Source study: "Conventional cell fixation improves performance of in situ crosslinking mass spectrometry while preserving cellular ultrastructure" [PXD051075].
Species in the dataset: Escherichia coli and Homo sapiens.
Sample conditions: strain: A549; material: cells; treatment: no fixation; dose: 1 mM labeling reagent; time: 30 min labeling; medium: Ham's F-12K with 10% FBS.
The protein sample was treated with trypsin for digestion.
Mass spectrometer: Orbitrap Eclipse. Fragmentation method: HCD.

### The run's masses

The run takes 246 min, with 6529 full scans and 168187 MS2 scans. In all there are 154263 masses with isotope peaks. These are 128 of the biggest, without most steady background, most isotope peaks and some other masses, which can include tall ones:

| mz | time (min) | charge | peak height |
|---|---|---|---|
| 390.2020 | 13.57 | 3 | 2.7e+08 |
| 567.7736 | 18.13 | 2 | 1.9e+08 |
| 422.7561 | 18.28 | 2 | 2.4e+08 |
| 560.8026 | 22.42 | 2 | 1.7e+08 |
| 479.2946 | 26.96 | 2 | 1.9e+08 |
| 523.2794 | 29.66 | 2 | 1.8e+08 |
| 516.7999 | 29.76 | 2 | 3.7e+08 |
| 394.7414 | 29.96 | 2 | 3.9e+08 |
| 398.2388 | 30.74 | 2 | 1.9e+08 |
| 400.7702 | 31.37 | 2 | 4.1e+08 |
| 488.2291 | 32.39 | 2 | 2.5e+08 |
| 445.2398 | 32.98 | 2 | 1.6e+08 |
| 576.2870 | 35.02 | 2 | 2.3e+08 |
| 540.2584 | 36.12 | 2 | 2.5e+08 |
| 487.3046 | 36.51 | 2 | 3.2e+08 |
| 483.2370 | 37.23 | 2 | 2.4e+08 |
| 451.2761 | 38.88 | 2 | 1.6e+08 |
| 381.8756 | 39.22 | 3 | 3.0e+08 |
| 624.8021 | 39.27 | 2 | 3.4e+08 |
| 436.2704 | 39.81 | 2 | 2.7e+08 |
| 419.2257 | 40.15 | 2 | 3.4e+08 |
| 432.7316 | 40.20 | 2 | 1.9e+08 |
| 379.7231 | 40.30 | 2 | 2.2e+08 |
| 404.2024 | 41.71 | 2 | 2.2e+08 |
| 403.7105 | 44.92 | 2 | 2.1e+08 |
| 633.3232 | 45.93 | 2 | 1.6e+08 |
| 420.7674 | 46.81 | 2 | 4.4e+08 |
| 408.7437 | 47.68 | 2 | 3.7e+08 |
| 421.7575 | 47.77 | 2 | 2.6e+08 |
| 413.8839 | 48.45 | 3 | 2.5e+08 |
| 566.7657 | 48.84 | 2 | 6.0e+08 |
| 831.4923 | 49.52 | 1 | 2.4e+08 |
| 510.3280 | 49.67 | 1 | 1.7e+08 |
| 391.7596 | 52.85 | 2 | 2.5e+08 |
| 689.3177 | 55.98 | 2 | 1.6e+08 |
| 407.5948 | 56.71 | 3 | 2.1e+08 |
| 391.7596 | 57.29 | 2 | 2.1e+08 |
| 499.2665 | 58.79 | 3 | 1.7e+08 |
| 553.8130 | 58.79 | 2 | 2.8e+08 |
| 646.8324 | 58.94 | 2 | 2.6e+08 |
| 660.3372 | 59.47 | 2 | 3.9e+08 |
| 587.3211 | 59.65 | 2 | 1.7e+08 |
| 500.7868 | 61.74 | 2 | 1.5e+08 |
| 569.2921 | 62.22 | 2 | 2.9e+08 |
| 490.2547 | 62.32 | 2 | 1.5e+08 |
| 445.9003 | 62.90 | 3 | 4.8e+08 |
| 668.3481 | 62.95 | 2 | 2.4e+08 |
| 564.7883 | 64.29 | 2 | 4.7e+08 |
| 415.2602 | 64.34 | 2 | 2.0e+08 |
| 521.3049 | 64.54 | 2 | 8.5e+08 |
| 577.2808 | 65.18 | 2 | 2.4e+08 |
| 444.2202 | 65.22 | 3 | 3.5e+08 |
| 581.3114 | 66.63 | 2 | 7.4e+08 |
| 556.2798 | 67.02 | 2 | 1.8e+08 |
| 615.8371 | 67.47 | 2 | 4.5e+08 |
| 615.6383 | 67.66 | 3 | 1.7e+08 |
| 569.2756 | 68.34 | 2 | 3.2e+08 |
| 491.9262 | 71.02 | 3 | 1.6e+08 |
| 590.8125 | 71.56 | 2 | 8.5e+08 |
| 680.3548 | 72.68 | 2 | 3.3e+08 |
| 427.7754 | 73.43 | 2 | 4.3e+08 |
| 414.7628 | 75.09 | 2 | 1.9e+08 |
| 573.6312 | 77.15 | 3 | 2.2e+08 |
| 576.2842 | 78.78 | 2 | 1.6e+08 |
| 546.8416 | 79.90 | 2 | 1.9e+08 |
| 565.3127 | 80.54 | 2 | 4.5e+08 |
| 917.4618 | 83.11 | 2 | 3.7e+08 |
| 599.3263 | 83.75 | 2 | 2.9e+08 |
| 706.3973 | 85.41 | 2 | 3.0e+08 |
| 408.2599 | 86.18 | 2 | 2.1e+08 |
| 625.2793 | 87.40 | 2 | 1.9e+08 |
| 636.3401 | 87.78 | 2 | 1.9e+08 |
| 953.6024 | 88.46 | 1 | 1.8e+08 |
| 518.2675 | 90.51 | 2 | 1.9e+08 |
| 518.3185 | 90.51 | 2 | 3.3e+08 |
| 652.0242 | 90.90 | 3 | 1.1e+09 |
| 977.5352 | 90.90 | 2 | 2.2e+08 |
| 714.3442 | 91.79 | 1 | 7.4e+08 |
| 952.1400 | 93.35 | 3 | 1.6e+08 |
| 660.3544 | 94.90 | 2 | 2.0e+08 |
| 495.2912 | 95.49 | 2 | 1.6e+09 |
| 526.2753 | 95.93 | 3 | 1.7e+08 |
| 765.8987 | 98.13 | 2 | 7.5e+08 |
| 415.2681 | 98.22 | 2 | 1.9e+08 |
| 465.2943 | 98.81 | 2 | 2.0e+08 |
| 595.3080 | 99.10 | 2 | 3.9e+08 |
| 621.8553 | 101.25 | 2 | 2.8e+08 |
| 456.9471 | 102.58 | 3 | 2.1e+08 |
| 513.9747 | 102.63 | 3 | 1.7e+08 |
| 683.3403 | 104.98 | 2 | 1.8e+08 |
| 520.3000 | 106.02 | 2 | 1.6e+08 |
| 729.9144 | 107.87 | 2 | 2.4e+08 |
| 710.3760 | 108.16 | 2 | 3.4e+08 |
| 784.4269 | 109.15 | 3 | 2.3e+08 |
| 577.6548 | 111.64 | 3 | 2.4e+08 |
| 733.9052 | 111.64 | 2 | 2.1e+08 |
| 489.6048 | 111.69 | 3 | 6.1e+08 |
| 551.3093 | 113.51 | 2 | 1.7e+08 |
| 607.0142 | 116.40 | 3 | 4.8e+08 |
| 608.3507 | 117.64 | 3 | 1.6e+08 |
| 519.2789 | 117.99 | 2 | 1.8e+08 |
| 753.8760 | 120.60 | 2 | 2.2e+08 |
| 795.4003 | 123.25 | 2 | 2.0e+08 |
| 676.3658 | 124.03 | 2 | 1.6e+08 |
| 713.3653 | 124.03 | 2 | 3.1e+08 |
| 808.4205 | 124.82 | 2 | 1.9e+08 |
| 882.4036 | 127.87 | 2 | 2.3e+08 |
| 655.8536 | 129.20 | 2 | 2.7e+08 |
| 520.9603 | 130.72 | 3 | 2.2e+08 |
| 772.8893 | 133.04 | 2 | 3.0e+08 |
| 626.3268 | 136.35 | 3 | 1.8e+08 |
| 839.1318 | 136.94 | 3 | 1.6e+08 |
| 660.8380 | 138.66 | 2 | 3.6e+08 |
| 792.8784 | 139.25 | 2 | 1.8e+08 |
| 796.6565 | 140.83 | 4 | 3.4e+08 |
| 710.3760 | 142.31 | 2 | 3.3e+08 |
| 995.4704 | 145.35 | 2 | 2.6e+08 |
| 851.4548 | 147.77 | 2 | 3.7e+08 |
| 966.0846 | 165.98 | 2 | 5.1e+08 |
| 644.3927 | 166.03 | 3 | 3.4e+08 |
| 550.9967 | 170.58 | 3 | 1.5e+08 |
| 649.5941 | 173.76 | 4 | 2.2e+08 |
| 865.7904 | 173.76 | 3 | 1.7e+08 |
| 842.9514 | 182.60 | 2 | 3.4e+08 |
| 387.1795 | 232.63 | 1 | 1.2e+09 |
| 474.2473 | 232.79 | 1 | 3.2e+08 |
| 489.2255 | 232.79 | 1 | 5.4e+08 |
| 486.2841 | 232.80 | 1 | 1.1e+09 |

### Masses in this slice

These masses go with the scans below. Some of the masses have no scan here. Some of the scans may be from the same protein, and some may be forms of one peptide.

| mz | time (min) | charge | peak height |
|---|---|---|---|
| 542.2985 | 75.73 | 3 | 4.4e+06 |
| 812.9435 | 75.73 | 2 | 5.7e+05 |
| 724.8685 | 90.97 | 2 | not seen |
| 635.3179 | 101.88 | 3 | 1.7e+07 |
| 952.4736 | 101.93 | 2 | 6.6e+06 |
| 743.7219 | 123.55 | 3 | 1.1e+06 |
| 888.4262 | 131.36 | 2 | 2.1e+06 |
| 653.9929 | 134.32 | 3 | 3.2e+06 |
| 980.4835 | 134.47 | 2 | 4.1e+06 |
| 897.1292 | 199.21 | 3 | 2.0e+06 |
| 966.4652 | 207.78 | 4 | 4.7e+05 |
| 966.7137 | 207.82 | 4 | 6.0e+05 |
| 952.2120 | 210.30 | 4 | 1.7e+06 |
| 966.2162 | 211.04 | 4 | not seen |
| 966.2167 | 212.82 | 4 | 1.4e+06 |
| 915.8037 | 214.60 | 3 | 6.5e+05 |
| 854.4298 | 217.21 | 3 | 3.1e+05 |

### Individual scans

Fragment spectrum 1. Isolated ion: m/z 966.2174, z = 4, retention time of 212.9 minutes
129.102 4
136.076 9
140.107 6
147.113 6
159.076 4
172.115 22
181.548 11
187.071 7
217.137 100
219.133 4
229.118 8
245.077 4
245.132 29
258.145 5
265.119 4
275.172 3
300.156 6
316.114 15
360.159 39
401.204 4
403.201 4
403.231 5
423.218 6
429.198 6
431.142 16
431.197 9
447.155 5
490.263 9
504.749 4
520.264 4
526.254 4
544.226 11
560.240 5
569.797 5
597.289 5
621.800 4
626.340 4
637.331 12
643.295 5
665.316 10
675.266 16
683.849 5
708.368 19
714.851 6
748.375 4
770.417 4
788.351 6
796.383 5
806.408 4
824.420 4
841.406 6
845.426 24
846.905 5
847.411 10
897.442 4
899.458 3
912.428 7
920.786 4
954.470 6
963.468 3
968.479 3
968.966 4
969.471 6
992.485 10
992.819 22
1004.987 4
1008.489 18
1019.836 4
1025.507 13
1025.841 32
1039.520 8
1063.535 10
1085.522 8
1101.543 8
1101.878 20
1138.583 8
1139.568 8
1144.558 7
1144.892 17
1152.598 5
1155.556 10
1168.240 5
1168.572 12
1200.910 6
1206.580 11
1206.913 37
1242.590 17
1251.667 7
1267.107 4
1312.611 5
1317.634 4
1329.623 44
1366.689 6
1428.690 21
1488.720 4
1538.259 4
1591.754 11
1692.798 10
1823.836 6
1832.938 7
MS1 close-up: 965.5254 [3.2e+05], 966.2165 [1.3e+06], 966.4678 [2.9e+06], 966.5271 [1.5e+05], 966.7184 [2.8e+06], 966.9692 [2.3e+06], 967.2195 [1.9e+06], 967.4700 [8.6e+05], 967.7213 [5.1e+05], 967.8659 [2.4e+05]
Best candidate: MLDAEDIVNTARPDEK(+56.03)AIMTYVSSFYHAFSGAQK, probability 90%
From: Alpha-actinin-4 (ACTN4, O43707)
Explained peaks:
a2: 217.137
b3: 360.159
y32^3 iso1: 1206.913
y27^3 iso1: 1025.841
b2: 245.132
y8: 845.426
y26^3 iso1: 992.819
y13: 1428.690
y29^3 iso1: 1101.878
y7: 708.368
y9: 1008.489
y30^3 iso1: 1144.892
y11: 1242.590
int(DAED): 431.142
b6: 675.266
int(DAE): 316.114
y27^3: 1025.507
y6: 637.331
y31^3 iso1: 1168.572
y32^3: 1206.580
y14: 1591.754
y10: 1155.556
y26^3: 992.485
y15^2 iso1: 847.411
y15: 1692.798
Imm-Y: 136.076
b4: 431.197
y5: 490.263
int(LD): 229.118
b19^2: 1085.522
y29^3: 1101.543
int(DA): 187.071
y16^2: 912.428
y30^3: 1144.558
y25^3: 954.470
y13^2: 714.851
y1: 147.113
int(DEK(+56.03)): 429.198
int(LDA): 300.156
b7: 788.351
y8^2: 423.218
y16: 1823.836
y17^2 iso1: 969.471
b5: 560.240
int(PDEK(+56.03)A): 597.289
y14^2: 796.383
y4: 403.231
y2-NH3: 258.145
y15^2: 846.905
b12-NH3: 1312.611
y31^3: 1168.240
int(DA-CO): 159.076
y17^2: 968.966
y11^2: 621.800
int(ED): 245.077
y1-H2O: 129.102
int(PDEK(+56.03)): 526.254
y9^2: 504.749
int(TY): 265.119
a4: 403.201
y24^3: 920.786
y2: 275.172
b17^2: 963.468

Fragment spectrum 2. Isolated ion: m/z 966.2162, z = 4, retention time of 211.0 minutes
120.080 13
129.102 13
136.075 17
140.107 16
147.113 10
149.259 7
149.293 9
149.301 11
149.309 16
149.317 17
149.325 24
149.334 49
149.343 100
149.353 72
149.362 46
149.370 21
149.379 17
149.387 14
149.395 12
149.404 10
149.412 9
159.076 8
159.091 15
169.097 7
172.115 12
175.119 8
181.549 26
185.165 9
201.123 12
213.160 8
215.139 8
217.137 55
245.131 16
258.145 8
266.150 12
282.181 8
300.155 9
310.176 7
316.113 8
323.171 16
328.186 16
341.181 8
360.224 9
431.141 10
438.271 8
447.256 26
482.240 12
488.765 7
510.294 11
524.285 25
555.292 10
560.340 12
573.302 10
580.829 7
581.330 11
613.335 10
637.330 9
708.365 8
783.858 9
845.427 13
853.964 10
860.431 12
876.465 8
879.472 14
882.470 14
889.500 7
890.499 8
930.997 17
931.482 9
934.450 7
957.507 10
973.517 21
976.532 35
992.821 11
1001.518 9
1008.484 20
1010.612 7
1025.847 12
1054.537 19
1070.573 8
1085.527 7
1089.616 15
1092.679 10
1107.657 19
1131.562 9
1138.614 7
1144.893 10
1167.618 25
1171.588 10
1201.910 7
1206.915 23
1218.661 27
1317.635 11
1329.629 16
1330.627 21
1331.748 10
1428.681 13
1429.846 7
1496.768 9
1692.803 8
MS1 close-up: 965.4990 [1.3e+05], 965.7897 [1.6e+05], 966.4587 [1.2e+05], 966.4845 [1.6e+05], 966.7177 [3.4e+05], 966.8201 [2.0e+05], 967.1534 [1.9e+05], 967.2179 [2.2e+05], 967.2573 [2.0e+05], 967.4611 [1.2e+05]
Best candidate: MLDAEDIVNTARPDEK(+56.03)AIMTYVSSFYHAFSGAQK, probability 30%
From: Alpha-actinin-4 (ACTN4, O43707), if the peptide is right
Explained peaks:
a2: 217.137
b12 iso1: 1330.627
y9: 1008.484
Imm-Y: 136.075
b2: 245.131
b12: 1329.629
Imm-F: 120.080
y8: 845.427
y1-H2O: 129.102
y13: 1428.681
y1: 147.113
y6: 637.330
y7: 708.365
y15: 1692.803
y2-NH3: 258.145
b19^2: 1085.527

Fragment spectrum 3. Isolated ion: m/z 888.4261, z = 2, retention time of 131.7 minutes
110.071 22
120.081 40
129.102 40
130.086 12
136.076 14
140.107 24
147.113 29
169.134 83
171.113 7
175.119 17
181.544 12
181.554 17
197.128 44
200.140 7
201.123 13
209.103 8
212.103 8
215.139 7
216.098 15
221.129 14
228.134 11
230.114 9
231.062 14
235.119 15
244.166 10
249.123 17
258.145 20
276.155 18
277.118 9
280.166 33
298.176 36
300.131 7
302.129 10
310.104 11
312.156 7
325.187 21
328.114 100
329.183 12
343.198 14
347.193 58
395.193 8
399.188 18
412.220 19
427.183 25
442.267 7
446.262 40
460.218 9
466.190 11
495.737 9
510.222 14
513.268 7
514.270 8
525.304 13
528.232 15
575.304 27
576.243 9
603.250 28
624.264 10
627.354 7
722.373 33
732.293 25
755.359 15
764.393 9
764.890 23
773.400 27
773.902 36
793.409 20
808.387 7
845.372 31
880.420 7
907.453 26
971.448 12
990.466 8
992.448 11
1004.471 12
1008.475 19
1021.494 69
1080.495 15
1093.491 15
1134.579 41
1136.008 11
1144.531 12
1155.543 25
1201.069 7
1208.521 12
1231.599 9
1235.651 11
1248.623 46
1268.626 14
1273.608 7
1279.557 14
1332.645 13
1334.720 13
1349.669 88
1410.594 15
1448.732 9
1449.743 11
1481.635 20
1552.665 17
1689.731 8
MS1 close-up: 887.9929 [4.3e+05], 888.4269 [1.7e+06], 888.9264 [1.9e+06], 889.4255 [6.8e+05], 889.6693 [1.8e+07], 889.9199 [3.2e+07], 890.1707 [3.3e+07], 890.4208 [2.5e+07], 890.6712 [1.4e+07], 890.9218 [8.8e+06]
Best candidate: DDPVTNLNNAFEVAEK, probability 99%
From: Alpha-actinin-4 (ACTN4, O43707)
Explained peaks:
b3: 328.114
y12: 1349.669
int(PV-CO): 169.134
y9: 1021.494
y3: 347.193
y11: 1248.623
int(PV): 197.128
y10: 1134.579
y1-H2O: 129.102
Imm-F: 120.081
y4: 446.262
int(PVT): 298.176
y14^2 iso1: 773.902
y6: 722.373
int(PVT-H2O): 280.166
y1: 147.113
y14^2: 773.400
y5: 575.304
y8: 907.453
b4: 427.183
y14-NH3^2: 764.890
y2-H2O: 258.145
y7: 793.409
int(PVTN): 412.220
a4: 399.188
y2: 276.155
int(FE-CO): 249.123
b7: 755.359
int(TN): 216.098
b5: 528.232
b5-H2O: 510.222
b2: 231.062
int(VT): 201.123
int(PVTNL): 525.304
y12-NH3: 1332.645
y1-NH3: 130.086
y9-NH3: 1004.471
y3-H2O: 329.183
int(NL): 228.134
y13 iso1: 1449.743
b3-H2O: 310.104
b6-H2O: 624.264
y14-H2O^2: 764.393
int(FE): 277.118
y13: 1448.732
y11-NH3: 1231.599
int(VA): 171.113
int(NNA): 300.131
int(DPV): 312.156
int(NL-CO): 200.140

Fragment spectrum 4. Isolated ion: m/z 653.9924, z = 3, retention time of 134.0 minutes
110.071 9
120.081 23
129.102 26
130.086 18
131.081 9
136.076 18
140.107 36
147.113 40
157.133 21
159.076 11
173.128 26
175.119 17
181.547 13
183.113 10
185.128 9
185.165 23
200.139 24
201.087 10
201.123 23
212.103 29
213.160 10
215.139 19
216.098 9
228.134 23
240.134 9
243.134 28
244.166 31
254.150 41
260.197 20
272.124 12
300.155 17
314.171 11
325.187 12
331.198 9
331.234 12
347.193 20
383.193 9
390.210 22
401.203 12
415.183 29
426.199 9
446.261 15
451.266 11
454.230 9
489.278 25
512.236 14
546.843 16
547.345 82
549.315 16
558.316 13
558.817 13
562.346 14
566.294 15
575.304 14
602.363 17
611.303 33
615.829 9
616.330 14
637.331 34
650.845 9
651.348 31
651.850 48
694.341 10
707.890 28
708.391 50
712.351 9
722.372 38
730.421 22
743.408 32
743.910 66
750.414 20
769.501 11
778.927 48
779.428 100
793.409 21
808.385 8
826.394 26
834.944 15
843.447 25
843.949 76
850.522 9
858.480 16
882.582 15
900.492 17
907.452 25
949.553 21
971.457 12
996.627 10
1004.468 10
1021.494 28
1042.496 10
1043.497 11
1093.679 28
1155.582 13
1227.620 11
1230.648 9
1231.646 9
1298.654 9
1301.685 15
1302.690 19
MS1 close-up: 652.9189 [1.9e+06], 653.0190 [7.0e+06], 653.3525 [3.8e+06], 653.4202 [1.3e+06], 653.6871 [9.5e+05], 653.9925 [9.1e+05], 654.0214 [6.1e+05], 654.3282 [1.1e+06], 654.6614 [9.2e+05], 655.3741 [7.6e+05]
Against scan 3, this peptide measures about 184.12 Da heavier. Shared peaks include scan 3's y1, y3, y4, y5, y6, y7, y8 and y9. Shifted by that mass: scan 3's b2 to 415.183 (b3 here), b3 to 512.236 (b4 here), b4 to 611.303 (b5 here), b5 to 712.351 (b6 here).
Best candidate: K(+56.03)DDPVTNLNNAFEVAEK, probability 80%; alternatively (+56.03)-KDDPVTNLNNAFEVAEK, probability 10%
The site of the modification is ambiguous.
From: Alpha-actinin-4 (ACTN4, O43707)
Explained peaks, taking the likeliest candidate:
y1: 147.113
y6: 722.372
b5: 611.303
b3: 415.183
y9: 1021.494
y1-H2O: 129.102
b7: 826.394
y8: 907.452
Imm-F: 120.081
y7: 793.409
a1: 157.133
y3: 347.193
y1-NH3: 130.086
b2: 300.155
y4: 446.261
y5: 575.304
b4: 512.236
y9-NH3: 1004.468
b6-H2O: 694.341
b6: 712.351
y8^2: 454.230
b7-H2O: 808.385

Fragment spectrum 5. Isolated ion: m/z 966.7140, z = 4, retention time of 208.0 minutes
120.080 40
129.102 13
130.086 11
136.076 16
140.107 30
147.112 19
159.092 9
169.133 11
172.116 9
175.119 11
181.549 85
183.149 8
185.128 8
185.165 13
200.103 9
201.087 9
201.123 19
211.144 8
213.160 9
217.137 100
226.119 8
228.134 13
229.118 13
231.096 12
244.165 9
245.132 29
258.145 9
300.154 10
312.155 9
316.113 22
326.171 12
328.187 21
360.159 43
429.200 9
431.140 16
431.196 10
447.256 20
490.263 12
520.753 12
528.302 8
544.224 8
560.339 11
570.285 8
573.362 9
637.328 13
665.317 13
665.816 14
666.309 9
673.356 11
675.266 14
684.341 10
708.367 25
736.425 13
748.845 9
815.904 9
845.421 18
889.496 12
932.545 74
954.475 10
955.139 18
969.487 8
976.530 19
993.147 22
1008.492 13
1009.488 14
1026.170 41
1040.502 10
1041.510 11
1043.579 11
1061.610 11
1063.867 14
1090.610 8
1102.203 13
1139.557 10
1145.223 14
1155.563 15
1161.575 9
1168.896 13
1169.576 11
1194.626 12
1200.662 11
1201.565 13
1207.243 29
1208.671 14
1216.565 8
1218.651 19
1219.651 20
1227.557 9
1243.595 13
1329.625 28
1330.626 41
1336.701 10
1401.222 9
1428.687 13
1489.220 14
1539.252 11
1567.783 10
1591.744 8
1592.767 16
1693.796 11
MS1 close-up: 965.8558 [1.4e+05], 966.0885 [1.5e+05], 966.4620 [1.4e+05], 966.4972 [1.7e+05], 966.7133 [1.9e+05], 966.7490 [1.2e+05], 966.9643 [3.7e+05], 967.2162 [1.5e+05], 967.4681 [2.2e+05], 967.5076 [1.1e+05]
Compared with scan 1, this peptide measures about 1.99 Da heavier. Shared peaks include scan 1's y5, y6, y7, y8, y9, y10, y13 and y14. Shifted by that mass, divided by the ion's charge: that scan's y25^3 to 955.139, y26^3 to 993.147, y27^3 to 1026.170, y29^3 to 1102.203, y30^3 to 1145.223.
Best candidate: MLDAEDIVNTARPDEK(+58.01)AIMTYVSSFYHAFSGAQK, probability 60%
From: Alpha-actinin-4 (ACTN4, O43707), if the peptide is right
Explained peaks:
a2: 217.137
b3: 360.159
b12 iso1: 1330.626
y27^3: 1026.170
Imm-F: 120.080
y32^3: 1207.243
b2: 245.132
b12: 1329.625
y7: 708.367
y26^3: 993.147
int(DAE): 316.113
int(DIV): 328.187
y1: 147.112
y8: 845.421
y25^3: 955.139
Imm-Y: 136.076
int(DAED): 431.140
y10: 1155.563
y9 iso1: 1009.488
b12^2 iso1: 665.816
y28^3: 1063.867
y30^3: 1145.223
b6: 675.266
y26^2: 1489.220
y6: 637.328
y9: 1008.492
y1-H2O: 129.102
y31^3: 1168.896
y29^3: 1102.203
y13: 1428.687
b12^2: 665.317
y5: 490.263
y1-NH3: 130.086
int(LDA): 300.154
b4: 431.196
int(LDAE): 429.200
y2-NH3: 258.145
y14: 1591.744

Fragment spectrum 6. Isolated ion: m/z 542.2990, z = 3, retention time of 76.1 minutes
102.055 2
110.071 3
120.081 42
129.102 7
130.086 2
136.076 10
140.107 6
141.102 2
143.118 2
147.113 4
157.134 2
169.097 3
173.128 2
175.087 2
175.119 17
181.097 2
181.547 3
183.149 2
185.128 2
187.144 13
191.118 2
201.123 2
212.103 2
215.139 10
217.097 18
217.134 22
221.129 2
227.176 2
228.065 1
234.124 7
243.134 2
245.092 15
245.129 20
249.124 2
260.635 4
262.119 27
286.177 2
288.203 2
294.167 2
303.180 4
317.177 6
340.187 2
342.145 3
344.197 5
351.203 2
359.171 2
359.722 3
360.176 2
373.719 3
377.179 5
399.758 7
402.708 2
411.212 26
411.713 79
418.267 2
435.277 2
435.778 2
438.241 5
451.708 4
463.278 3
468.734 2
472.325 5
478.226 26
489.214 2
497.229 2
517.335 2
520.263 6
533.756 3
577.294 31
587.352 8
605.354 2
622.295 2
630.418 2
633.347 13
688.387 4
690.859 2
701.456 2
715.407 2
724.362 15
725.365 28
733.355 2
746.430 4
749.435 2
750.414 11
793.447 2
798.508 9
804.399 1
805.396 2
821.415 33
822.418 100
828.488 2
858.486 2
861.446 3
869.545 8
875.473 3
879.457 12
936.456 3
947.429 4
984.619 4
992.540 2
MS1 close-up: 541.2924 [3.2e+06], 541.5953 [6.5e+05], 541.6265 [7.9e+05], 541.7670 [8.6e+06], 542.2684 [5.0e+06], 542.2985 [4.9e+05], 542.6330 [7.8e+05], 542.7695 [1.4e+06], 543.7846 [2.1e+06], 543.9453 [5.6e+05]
Best candidate: HRPELIEYDK(+56.03)LR, probability 90%
From: Alpha-actinin-4 (ACTN4, O43707)
Explained peaks:
y1: 175.119
b5: 633.347
y6: 879.457
y5: 750.414
Imm-Y: 136.076
y4: 587.352
b5^2: 317.177
b4: 520.263
b7^2: 438.241
y3: 472.325
b6: 746.430
b4^2: 260.635
b6^2: 373.719
b7: 875.473
Imm-H: 110.071
y6-H2O: 861.446
b2: 294.167
y2: 288.203
y7: 992.540
a5: 605.354
Imm-E: 102.055

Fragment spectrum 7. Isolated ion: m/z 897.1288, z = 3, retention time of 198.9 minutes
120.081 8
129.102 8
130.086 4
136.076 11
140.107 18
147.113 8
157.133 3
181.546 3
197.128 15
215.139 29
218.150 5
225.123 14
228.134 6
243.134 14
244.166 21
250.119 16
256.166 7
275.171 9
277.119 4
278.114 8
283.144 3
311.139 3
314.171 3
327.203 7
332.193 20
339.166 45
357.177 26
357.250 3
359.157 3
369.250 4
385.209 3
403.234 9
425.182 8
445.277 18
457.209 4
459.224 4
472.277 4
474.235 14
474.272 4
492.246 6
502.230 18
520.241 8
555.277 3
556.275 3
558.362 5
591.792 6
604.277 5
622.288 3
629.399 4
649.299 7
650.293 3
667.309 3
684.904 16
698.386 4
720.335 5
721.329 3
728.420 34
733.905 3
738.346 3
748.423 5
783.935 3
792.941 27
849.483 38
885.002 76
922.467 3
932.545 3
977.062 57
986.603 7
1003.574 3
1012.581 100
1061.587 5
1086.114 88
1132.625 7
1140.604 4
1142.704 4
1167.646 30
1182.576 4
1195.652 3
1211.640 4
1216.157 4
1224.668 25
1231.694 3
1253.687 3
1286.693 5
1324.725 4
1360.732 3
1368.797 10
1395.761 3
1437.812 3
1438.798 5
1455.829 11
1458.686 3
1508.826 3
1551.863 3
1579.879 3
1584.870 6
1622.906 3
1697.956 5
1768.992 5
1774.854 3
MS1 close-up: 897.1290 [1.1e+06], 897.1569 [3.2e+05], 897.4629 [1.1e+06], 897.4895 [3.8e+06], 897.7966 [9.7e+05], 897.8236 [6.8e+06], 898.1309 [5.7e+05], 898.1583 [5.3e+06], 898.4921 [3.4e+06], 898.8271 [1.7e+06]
Best candidate: KDDPVTNLNNAFEVAEK(+56.03)YLDIPK, probability 40%
From: Alpha-actinin-4 (ACTN4, O43707), if the peptide is right
Explained peaks:
y2: 244.166
Imm-Y: 136.076
Imm-F: 120.081
y1: 147.113
y1-H2O: 129.102
y9: 1132.625
b11^2: 591.792
y6: 748.423
y8: 1061.587
b11: 1182.576
y1-NH3: 130.086
y4: 472.277
y3: 357.250
b10^2: 556.275
y7: 932.545
b13-NH3^2: 721.329
y11: 1360.732
y10: 1231.694
b5: 555.277
b13: 1458.686
b3: 359.157

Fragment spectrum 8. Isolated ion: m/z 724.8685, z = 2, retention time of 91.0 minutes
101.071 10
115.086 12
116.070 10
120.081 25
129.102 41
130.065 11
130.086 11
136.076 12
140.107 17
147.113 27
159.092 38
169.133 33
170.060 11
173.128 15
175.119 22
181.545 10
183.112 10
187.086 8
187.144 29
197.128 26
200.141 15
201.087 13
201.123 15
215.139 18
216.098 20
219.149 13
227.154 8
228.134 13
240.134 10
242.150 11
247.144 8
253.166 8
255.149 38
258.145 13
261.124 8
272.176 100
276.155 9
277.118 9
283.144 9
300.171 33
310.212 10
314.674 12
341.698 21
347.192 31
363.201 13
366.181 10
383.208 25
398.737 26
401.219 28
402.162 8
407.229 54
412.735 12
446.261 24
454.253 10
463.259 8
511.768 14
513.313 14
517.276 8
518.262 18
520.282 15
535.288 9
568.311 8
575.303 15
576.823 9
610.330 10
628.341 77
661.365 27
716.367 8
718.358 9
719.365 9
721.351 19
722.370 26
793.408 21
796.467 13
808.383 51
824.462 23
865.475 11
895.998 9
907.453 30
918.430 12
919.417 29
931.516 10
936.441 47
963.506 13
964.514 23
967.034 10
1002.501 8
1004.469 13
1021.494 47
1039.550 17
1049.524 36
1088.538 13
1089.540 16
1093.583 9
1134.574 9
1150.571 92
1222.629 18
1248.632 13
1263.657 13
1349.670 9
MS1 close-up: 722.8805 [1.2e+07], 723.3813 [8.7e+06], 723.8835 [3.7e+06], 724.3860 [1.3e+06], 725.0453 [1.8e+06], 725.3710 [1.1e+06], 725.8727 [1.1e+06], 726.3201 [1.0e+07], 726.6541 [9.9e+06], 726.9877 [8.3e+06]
Compared with scan 3, the neutral mass is about 327.12 Da lighter. Recurring here: scan 3's y5, y6, y7, y8, y9, y10, y11 and y12. Moved by the same mass: that scan's b5 to 201.123 (b2 here).
Best candidate: VTNLNNAFEVAEK, probability 90%
From: Alpha-actinin-4 (ACTN4, O43707)
Explained peaks:
y9: 1021.494
y1-H2O: 129.102
y3: 347.192
y8: 907.453
y1: 147.113
y6: 722.370
Imm-F: 120.081
y4: 446.261
y7: 793.408
b2: 201.123
y5: 575.303
a2: 173.128
y2-H2O: 258.145
y11: 1248.632
y9-NH3: 1004.469
y1-NH3: 130.086
b2-H2O: 183.112
y2: 276.155
y12: 1349.670
y10: 1134.574

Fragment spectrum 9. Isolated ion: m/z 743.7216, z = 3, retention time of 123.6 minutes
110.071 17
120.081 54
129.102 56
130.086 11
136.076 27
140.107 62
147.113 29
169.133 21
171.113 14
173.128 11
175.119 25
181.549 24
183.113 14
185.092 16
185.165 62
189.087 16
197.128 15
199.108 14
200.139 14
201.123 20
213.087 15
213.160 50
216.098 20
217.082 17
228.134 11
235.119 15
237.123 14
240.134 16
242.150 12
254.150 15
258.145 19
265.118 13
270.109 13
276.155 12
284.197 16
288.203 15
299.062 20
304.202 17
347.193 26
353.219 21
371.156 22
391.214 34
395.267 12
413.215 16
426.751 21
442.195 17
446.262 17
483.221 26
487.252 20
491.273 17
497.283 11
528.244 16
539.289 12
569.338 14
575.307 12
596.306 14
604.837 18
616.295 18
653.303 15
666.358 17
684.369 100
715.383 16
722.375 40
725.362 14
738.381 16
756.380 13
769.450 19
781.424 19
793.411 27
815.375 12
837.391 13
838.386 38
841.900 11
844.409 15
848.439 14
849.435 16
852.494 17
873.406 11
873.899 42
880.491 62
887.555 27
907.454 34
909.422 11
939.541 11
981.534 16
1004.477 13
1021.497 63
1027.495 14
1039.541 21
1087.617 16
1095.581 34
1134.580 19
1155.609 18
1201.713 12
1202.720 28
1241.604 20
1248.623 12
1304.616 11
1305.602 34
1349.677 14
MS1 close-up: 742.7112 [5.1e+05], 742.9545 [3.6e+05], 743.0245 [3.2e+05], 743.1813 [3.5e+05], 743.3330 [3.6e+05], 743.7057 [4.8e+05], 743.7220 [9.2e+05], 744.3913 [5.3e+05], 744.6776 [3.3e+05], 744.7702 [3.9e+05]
Compared with scan 3, this peptide measures about 453.31 Da heavier. The peaks in common include that scan's y5, y6, y7, y8, y9, y10, y11 and y12. Moved by the same mass: scan 3's b2 to 684.369 (b5 here), b3 to 781.424 (b6 here), b4 to 880.491 (b7 here), b5 to 981.534 (b8 here).
Best candidate: LRK(+56.03)DDPVTNLNNAFEVAEK, probability 90%
From: Alpha-actinin-4 (ACTN4, O43707)
Explained peaks:
b5: 684.369
y9: 1021.497
b7: 880.491
y1-H2O: 129.102
Imm-F: 120.081
y6: 722.375
b9: 1095.581
y8: 907.454
b6^2: 391.214
y1: 147.113
y7: 793.411
y3: 347.193
y10: 1134.580
y2-H2O: 258.145
b6: 781.424
b10^2: 604.837
b8^2: 491.273
b5-H2O: 666.358
y4: 446.262
a7: 852.494
int(LNNA): 413.215
b8: 981.534
b4: 569.338
y12: 1349.677
y9-NH3: 1004.477
y5: 575.307
y11: 1248.623
y2: 276.155
b9-H2O^2: 539.289
y1-NH3: 130.086

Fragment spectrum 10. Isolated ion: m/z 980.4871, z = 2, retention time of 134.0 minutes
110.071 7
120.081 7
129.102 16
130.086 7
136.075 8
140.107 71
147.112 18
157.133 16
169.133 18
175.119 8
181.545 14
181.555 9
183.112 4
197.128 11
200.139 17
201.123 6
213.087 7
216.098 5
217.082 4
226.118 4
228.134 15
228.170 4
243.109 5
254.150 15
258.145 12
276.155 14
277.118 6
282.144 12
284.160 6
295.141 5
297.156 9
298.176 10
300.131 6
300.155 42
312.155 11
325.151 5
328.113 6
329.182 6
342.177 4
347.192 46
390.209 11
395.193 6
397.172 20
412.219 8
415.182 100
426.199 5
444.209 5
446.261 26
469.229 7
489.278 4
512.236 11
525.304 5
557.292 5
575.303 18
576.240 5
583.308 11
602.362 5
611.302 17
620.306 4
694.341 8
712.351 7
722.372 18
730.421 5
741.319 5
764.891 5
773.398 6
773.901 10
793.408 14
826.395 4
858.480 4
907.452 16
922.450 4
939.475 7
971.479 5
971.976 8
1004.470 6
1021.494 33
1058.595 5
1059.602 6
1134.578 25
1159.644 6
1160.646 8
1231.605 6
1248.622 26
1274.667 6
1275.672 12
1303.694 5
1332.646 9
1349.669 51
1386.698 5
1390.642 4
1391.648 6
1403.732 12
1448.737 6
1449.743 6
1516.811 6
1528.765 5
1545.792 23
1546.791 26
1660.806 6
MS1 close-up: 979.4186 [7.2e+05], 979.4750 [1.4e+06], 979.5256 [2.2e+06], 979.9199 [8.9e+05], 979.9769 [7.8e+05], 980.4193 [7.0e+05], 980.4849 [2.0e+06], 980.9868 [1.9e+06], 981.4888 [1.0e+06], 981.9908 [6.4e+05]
Compared with scan 9, the neutral mass is about 269.18 Da lighter. Shared peaks include that scan's y5, y6, y7, y8, y9, y10, y11 and y12. Moved by the same mass: that scan's b4 to 300.155 (b2 here), b5 to 415.182 (b3 here), b6 to 512.236 (b4 here), b7 to 611.302 (b5 here), b8 to 712.351 (b6 here).
Best candidate: K(+56.03)DDPVTNLNNAFEVAEK, probability 60%; alternatively (+56.03)-KDDPVTNLNNAFEVAEK, probability 30%
The site of the modification is ambiguous.
From: Alpha-actinin-4 (ACTN4, O43707)
Explained peaks, taking the likeliest candidate:
b3: 415.182
y12: 1349.669
y3: 347.192
b2: 300.155
y9: 1021.494
y11: 1248.622
y14 iso1: 1546.791
y4: 446.261
y10: 1134.578
y14: 1545.792
b3-H2O: 397.172
y6: 722.372
y5: 575.303
y1: 147.112
int(PV-CO): 169.133
int(NL-CO): 200.139
b5: 611.302
y8: 907.452
y1-H2O: 129.102
a1: 157.133
int(NL): 228.134
y2: 276.155
y7: 793.408
y2-H2O: 258.145
b2-H2O: 282.144
int(DPV): 312.155
a5: 583.308
b4: 512.236
int(PV): 197.128
int(PVT): 298.176
y14^2 iso1: 773.901
y12-NH3: 1332.646
p-NH3^2: 971.976
int(PVTN): 412.219
b6-H2O: 694.341
y1-NH3: 130.086
Imm-F: 120.081
b6: 712.351
int(DP): 213.087
b8: 939.475
int(VT): 201.123
y3-H2O: 329.182
y14^2: 773.398
y11-NH3: 1231.605
y13 iso1: 1449.743
y15: 1660.806
int(FE): 277.118
y13: 1448.737
y9-NH3: 1004.470
int(DDP): 328.113
int(NNA): 300.131
p-H2O^2: 971.479
y14-NH3: 1528.765
int(PVTNL): 525.304
int(TN): 216.098
y14-NH3^2: 764.891
y5-H2O: 557.292
int(VT-H2O): 183.112
int(NLN): 342.177
b7: 826.395
b8-NH3: 922.450

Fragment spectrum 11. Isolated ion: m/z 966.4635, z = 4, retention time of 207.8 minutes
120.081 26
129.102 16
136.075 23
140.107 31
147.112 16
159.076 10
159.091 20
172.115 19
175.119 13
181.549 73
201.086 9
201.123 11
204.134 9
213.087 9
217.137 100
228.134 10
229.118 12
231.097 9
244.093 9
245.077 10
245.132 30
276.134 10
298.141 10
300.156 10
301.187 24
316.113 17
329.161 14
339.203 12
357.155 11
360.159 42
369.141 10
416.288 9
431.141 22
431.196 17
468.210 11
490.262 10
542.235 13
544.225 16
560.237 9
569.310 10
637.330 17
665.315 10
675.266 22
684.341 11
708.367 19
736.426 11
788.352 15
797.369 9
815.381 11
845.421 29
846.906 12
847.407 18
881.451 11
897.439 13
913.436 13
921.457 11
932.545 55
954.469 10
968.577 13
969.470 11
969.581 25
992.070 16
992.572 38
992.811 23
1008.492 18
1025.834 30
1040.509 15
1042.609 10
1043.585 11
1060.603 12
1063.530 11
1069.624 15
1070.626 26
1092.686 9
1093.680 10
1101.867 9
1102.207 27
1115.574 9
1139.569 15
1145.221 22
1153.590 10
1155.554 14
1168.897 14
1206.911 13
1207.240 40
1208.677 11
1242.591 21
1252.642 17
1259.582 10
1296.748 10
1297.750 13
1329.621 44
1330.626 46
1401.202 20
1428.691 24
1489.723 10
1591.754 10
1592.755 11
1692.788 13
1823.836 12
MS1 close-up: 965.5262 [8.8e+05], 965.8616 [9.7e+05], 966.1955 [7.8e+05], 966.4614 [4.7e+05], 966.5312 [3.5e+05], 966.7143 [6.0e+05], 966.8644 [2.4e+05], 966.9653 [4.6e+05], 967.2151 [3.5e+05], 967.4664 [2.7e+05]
Relative to scan 1, this peptide measures about 0.98 Da heavier. Recurring here: that scan's y9, y10, y11, y13, y14, y15, y15^2 and y16. Shifted by that mass, divided by the ion's charge: that scan's y26^3 to 992.811, y27^3 to 1025.834, y29^3 to 1101.867, y32^3 to 1206.911.
Best candidate: MLDAEDIVNTARPDEK(+57.02)AIMTYVSSFYHAFSGAQK, probability 55%; alternatively MLDAEDIVNTARPD(+57.02)EKAIMTYVSSFYHAFSGAQK, probability 10%; alternatively MLDAEDIVNTARPDE(+57.02)KAIMTYVSSFYHAFSGAQK, probability 5%
The site of the modification is ambiguous.
From: Alpha-actinin-4 (ACTN4, O43707), if the peptide is right
Explained peaks, taking the likeliest candidate:
a2: 217.137
b3: 360.159
y32^3 iso1: 1207.240
y27^3: 1025.834
b2: 245.132
y8: 845.421
y29^3 iso1: 1102.207
Imm-F: 120.081
y13: 1428.691
Imm-Y: 136.075
y26^3: 992.811
b6: 675.266
int(DAED): 431.141
y11: 1242.591
y7: 708.367
y15^2 iso1: 847.407
y9: 1008.492
int(DAE): 316.113
y6: 637.330
b4: 431.196
y1-H2O: 129.102
y1: 147.112
b7: 788.352
y10: 1155.554
y15: 1692.788
y23^3: 897.439
y32^3: 1206.911
y16: 1823.836
y15^2: 846.906
y28^3: 1063.530
y14 iso1: 1592.755
y14: 1591.754
int(LDA): 300.156
y5: 490.262
y29^3: 1101.867
b5: 560.237

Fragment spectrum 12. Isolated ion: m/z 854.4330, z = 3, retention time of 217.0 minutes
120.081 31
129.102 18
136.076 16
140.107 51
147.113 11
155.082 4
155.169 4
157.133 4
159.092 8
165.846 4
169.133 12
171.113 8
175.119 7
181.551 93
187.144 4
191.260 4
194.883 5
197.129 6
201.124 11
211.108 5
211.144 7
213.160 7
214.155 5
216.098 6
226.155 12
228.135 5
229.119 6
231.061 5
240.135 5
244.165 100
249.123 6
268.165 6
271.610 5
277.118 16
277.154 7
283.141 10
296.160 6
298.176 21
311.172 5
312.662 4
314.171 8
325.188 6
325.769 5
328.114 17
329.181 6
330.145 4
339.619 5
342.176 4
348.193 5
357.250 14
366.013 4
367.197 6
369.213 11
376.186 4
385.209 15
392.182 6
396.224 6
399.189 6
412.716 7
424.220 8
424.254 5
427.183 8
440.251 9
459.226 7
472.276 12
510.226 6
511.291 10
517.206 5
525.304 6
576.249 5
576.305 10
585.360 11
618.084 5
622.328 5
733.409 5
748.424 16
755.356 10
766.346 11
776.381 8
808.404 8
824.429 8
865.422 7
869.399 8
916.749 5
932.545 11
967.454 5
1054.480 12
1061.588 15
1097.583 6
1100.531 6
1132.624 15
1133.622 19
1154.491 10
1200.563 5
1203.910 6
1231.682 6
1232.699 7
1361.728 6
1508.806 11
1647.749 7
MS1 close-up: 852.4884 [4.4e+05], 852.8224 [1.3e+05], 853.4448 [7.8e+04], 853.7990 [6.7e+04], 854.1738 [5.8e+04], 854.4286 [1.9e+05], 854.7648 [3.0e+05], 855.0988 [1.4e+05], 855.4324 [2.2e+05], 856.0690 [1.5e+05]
Relative to scan 3, this peptide measures about 785.44 Da heavier. Recurring here: that scan's b2, b3, b4, b7 and y1. Moved by the same mass: that scan's y2 to 1061.588 (y8 here), y3 to 1132.624 (y9 here), y4 to 1231.682 (y10 here).
Best candidate: DDPVTNLNNAFEVAEK(+56.03)YLDIPK, probability 90%
From: Alpha-actinin-4 (ACTN4, O43707)
Explained peaks:
y2: 244.165
Imm-F: 120.081
int(PVT): 298.176
y9 iso1: 1133.622
y1-H2O: 129.102
b3: 328.114
y6: 748.424
Imm-Y: 136.076
int(AEK(+56.03)): 385.209
y9: 1132.624
y8: 1061.588
y3: 357.250
y4: 472.276
y2-H2O: 226.155
b10: 1054.480
y1: 147.113
y5: 585.360
y7: 932.545
b7: 755.356
int(K(+56.03)YLD): 576.305
b4: 427.183
b8: 869.399
int(YLD): 392.182
int(TNL): 329.181
int(AEK(+56.03)-H2O): 367.197
int(PVTNL): 525.304
y10: 1231.682
a4: 399.189
int(TNL-H2O): 311.172
b2: 231.061
int(NLN): 342.176
int(FEV): 376.186

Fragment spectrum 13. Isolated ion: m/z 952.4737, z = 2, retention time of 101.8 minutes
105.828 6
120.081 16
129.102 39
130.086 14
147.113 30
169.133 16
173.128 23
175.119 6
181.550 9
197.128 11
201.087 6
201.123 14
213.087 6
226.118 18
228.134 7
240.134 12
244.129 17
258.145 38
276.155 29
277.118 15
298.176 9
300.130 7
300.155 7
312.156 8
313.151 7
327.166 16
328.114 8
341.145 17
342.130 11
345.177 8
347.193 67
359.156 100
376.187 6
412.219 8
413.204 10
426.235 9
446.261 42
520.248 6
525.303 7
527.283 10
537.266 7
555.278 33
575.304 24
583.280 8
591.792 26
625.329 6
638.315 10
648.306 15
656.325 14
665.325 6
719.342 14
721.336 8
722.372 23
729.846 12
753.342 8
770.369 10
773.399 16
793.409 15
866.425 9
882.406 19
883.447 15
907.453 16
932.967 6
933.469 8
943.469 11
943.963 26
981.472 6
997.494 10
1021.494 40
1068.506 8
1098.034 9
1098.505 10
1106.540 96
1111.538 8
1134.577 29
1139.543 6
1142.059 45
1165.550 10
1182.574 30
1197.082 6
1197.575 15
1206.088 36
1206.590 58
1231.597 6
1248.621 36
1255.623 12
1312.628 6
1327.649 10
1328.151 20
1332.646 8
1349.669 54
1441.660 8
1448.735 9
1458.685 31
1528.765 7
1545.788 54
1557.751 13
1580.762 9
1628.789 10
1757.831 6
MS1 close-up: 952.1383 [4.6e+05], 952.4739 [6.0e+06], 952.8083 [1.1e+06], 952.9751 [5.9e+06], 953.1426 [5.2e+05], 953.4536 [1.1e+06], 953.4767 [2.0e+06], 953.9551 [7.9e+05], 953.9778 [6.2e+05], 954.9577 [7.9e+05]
Against scan 3, this peptide measures about 128.10 Da heavier. Shared peaks include that scan's y7, y8, y9, y10, y11, y12, y13 and y14^2. Shifted by that mass: that scan's b2 to 359.156 (b3 here), b4 to 555.278 (b5 here), b5 to 656.325 (b6 here), b7 to 883.447 (b8 here).
Best candidate: KDDPVTNLNNAFEVAEK, probability 99%
From: Alpha-actinin-4 (ACTN4, O43707)
Explained peaks:
b3: 359.156
y3: 347.193
y12: 1349.669
y14: 1545.788
y4: 446.261
y9: 1021.494
y1-H2O: 129.102
y2-H2O: 258.145
y11: 1248.621
b5: 555.278
b13: 1458.685
y1: 147.113
b11: 1182.574
y10: 1134.577
y2: 276.155
b11^2: 591.792
p-NH3^2: 943.963
y5: 575.304
y6: 722.372
b2-H2O: 226.118
b2: 244.129
b3-H2O: 341.145
int(PV-CO): 169.133
Imm-F: 120.081
y14^2: 773.399
y8: 907.453
y7: 793.409
int(FE): 277.118
b8: 883.447
y1-NH3: 130.086
b6: 656.325
b14: 1557.751
b13^2: 729.846
b3-NH3: 342.130
p-H2O^2: 943.469
int(PV): 197.128
b11-NH3: 1165.550
b6-H2O: 638.315
b15: 1628.789
a5: 527.283
b7: 770.369
int(DPVT): 413.204
b9: 997.494
y13: 1448.735
b8-NH3: 866.425
int(PVT): 298.176
int(DDP): 328.114
b11-NH3^2: 583.280
int(PVTN): 412.219
b13-NH3^2: 721.336
b10: 1111.538
b13-NH3: 1441.660
int(DPV): 312.156
b7-NH3: 753.342
y12-NH3: 1332.646
b5-H2O: 537.266
int(NNA): 300.130
int(NL): 228.134
y14-NH3: 1528.765
int(EVA): 300.155
int(PVTNL): 525.303
int(DP): 213.087
y11-NH3: 1231.597
b12^2: 665.325
int(AE): 201.087
b12-NH3: 1312.628
b16: 1757.831
int(FEV): 376.187
Another precursor seems to contribute: SLGSVQAPSYGARPVSSAASVYAGAGGSGSR [z=3] - y1 175.119, b2 201.123, b4 345.177, y6 520.248, y8 648.306, y9 719.342, y10 882.406, y11 981.472, y12 1068.506, y13 1139.543, y18 1580.762

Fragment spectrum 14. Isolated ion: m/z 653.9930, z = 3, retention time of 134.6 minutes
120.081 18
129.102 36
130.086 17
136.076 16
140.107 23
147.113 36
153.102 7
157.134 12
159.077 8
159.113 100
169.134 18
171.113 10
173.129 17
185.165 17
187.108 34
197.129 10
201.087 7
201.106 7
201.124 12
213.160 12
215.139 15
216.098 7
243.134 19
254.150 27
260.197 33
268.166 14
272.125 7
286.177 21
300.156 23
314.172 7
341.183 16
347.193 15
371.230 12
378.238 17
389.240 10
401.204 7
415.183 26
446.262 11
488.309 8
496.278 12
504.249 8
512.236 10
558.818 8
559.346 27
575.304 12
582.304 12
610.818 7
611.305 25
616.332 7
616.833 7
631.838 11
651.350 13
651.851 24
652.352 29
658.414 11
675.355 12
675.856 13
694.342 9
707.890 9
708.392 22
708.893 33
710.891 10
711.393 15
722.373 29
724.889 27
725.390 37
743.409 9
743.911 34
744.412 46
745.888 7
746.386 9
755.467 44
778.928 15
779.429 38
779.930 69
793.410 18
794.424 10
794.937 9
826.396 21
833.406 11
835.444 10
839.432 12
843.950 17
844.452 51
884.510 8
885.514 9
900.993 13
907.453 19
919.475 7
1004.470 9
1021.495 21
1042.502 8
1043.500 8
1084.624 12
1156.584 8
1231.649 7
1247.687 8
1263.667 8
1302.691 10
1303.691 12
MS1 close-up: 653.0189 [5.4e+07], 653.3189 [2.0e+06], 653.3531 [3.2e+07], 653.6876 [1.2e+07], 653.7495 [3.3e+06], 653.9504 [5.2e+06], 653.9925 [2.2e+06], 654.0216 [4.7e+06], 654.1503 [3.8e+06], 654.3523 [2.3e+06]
Relative to scan 13, this peptide measures about 56.02 Da heavier. Shared peaks include scan 13's y1, y3, y4, y5, y6, y7, y8 and y9. Moved by the same mass: scan 13's b2 to 300.156, b3 to 415.183, b5 to 611.305, b7 to 826.396.
Best candidate: K(+56.03)DDPVTNLNNAFEVAEK, probability 90%
From: Alpha-actinin-4 (ACTN4, O43707)
Explained peaks:
y1-H2O: 129.102
y1: 147.113
y6: 722.373
b3: 415.183
b5: 611.305
b2: 300.156
y9: 1021.495
b7: 826.396
y8: 907.453
y7: 793.410
Imm-F: 120.081
y1-NH3: 130.086
y3: 347.193
y5: 575.304
a1: 157.134
y4: 446.262
b4: 512.236
y9-NH3: 1004.470
b6-H2O: 694.342

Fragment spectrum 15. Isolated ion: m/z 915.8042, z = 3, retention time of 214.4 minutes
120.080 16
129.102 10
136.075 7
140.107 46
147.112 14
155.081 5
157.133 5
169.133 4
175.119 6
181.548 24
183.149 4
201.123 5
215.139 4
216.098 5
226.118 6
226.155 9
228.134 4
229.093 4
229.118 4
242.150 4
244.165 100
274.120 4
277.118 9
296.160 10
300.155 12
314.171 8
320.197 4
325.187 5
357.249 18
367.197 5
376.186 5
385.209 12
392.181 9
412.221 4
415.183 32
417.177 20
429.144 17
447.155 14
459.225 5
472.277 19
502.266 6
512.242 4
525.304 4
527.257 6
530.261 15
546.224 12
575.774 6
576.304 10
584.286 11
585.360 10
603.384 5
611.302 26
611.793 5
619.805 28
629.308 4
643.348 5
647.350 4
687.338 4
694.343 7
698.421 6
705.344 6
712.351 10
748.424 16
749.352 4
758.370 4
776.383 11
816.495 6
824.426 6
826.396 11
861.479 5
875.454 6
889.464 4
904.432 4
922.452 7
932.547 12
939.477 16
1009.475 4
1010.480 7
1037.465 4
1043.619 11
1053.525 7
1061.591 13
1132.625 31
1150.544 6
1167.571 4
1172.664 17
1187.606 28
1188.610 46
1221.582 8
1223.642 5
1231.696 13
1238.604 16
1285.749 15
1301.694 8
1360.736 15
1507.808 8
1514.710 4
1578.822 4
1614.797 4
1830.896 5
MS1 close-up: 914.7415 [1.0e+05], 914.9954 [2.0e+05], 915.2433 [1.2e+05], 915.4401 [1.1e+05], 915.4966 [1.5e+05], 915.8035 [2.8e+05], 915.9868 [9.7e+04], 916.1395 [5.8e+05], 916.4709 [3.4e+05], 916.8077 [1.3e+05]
Best candidate: K(+56.03)DDPVTNLNNAFEVAEK(+56.03)YLDIPK, probability 45%; alternatively (+56.03)-KDDPVTNLNNAFEVAEK(+56.03)YLDIPK, probability 40%
The site of the modification is ambiguous.
From: Alpha-actinin-4 (ACTN4, O43707)
Explained peaks, taking the likeliest candidate:
y2: 244.165
b3: 415.183
y9: 1132.625
b11^2: 619.805
b5: 611.302
y4: 472.277
y3: 357.249
Imm-F: 120.080
b11: 1238.604
b8: 939.477
y6: 748.424
y11: 1360.736
y1: 147.112
y10: 1231.696
y8: 1061.591
int(AEK(+56.03)): 385.209
y7: 932.547
b2: 300.155
b7: 826.396
b10^2: 584.286
y5: 585.360
y1-H2O: 129.102
int(EK(+56.03)-H2O): 296.160
b6: 712.351
int(K(+56.03)YLD): 576.304
y2-H2O: 226.155
int(YLD): 392.181
int(FE): 277.118
b11-NH3: 1221.582
y12: 1507.808
int(EK(+56.03)): 314.171
Imm-Y: 136.075
b9: 1053.525
b8-NH3: 922.452
b6-H2O: 694.343
b10-NH3: 1150.544
b10-NH3^2: 575.774
int(AEK(+56.03)-H2O): 367.197
int(TN): 216.098
a1: 157.133
int(VT): 201.123
y21^2: 1223.642
int(FEV): 376.186
int(NL): 228.134
b13: 1514.710
int(PVTN): 412.221
b13-NH3^2: 749.352
int(NN): 229.093
int(EV): 229.118
int(PVTNL): 525.304
b10: 1167.571

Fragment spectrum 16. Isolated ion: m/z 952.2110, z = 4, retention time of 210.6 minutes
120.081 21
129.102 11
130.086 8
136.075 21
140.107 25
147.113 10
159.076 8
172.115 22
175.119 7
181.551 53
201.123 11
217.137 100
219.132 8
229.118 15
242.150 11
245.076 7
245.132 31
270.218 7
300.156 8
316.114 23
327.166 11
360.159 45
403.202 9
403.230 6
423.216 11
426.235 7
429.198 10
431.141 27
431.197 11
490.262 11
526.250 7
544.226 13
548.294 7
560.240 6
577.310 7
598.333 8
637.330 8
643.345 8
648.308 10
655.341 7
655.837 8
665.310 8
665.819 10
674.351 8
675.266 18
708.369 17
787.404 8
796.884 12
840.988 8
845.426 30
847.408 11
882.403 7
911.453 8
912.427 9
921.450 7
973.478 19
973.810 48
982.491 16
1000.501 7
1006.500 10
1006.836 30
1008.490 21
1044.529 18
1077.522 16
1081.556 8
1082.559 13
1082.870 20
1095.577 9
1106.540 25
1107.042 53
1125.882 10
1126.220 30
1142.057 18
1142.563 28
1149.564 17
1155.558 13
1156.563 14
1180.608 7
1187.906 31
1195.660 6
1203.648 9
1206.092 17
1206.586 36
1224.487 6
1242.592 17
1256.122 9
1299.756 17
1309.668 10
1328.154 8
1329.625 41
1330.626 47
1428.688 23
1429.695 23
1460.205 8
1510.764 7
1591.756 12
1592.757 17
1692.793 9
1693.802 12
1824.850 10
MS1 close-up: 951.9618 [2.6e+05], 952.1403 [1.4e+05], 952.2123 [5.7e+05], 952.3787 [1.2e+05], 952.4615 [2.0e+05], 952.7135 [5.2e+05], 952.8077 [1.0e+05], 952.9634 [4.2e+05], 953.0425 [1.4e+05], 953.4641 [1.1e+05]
Compared with scan 1, the neutral mass is about 56.03 Da lighter. Shared peaks include scan 1's y8^2, y9, y10, y11, y13, y14, y15 and y16^2. Moved by the same mass, divided by the ion's charge: scan 1's y26^3 to 973.810, y27^3 to 1006.836, y29^3 to 1082.870, y30^3 to 1125.882, y31^3 to 1149.564.
Best candidate: MLDAEDIVNTARPDEKAIMTYVSSFYHAFSGAQK, probability 99%
From: Alpha-actinin-4 (ACTN4, O43707)
Explained peaks:
a2: 217.137
y26^3: 973.810
b3: 360.159
b2: 245.132
y32^3: 1187.906
y30^3 iso1: 1126.220
y27^3: 1006.836
y8: 845.426
int(DAED): 431.141
y13 iso1: 1429.695
int(DAE): 316.114
y13: 1428.688
y9: 1008.490
Imm-F: 120.081
Imm-Y: 136.075
y29^3: 1082.870
y28^3: 1044.529
b6: 675.266
y7: 708.369
y11: 1242.592
y31^3: 1149.564
y14 iso1: 1592.757
int(LD): 229.118
y10 iso1: 1156.563
y10: 1155.558
y14: 1591.756
b30-NH3^2: 1693.802
y5: 490.262
y8^2: 423.216
b4: 431.197
int(LD-CO): 201.123
y1-H2O: 129.102
int(LDAE): 429.198
y1: 147.113
y30^3: 1125.882
y15: 1692.793
a4: 403.202
y16^2: 912.427
int(LDA): 300.156
y26^2: 1460.205
y6: 637.330
y1-NH3: 130.086
y12^2: 665.310
int(ED): 245.076
y4: 403.230
b5: 560.240

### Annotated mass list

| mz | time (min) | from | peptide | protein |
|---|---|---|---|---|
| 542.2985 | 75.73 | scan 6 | HRPELIEYDK(+56.03)LR | ACTN4 |
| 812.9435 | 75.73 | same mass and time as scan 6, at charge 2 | HRPELIEYDK(+56.03)LR | ACTN4 |
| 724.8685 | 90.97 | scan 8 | VTNLNNAFEVAEK | ACTN4 |
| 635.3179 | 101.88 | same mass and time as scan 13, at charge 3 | KDDPVTNLNNAFEVAEK | ACTN4 |
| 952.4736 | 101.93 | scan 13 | KDDPVTNLNNAFEVAEK | ACTN4 |
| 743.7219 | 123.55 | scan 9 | LRK(+56.03)DDPVTNLNNAFEVAEK | ACTN4 |
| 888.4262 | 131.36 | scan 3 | DDPVTNLNNAFEVAEK | ACTN4 |
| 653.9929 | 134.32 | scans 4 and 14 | K(+56.03)DDPVTNLNNAFEVAEK | ACTN4 |
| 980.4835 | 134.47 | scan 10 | K(+56.03)DDPVTNLNNAFEVAEK (site uncertain) | ACTN4 |
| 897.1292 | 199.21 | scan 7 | KDDPVTNLNNAFEVAEK(+56.03)YLDIPK (only a guess) | ACTN4, if the peptide is right |
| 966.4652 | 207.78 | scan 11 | MLDAEDIVNTARPDEK(+57.02)AIMTYVSSFYHAFSGAQK (uncertain) | ACTN4, if the peptide is right |
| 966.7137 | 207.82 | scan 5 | MLDAEDIVNTARPDEK(+58.01)AIMTYVSSFYHAFSGAQK (uncertain) | ACTN4, if the peptide is right |
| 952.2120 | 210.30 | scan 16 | MLDAEDIVNTARPDEKAIMTYVSSFYHAFSGAQK | ACTN4 |
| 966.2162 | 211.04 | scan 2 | MLDAEDIVNTARPDEK(+56.03)AIMTYVSSFYHAFSGAQK (only a guess) | ACTN4, if the peptide is right |
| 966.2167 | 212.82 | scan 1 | MLDAEDIVNTARPDEK(+56.03)AIMTYVSSFYHAFSGAQK | ACTN4 |
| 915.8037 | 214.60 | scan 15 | K(+56.03)DDPVTNLNNAFEVAEK(+56.03)YLDIPK (site uncertain) | ACTN4 |
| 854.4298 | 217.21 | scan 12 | DDPVTNLNNAFEVAEK(+56.03)YLDIPK | ACTN4 |

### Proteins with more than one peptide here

- Scans 1, 3, 4, 6, 8, 9, 10, 12, 13, 14, 15 and 16: 8 peptides of Alpha-actinin-4 (ACTN4, O43707). These scans cover residues 205-273 of its 911 residues. Scans 2, 5, 7 and 11 may belong here too.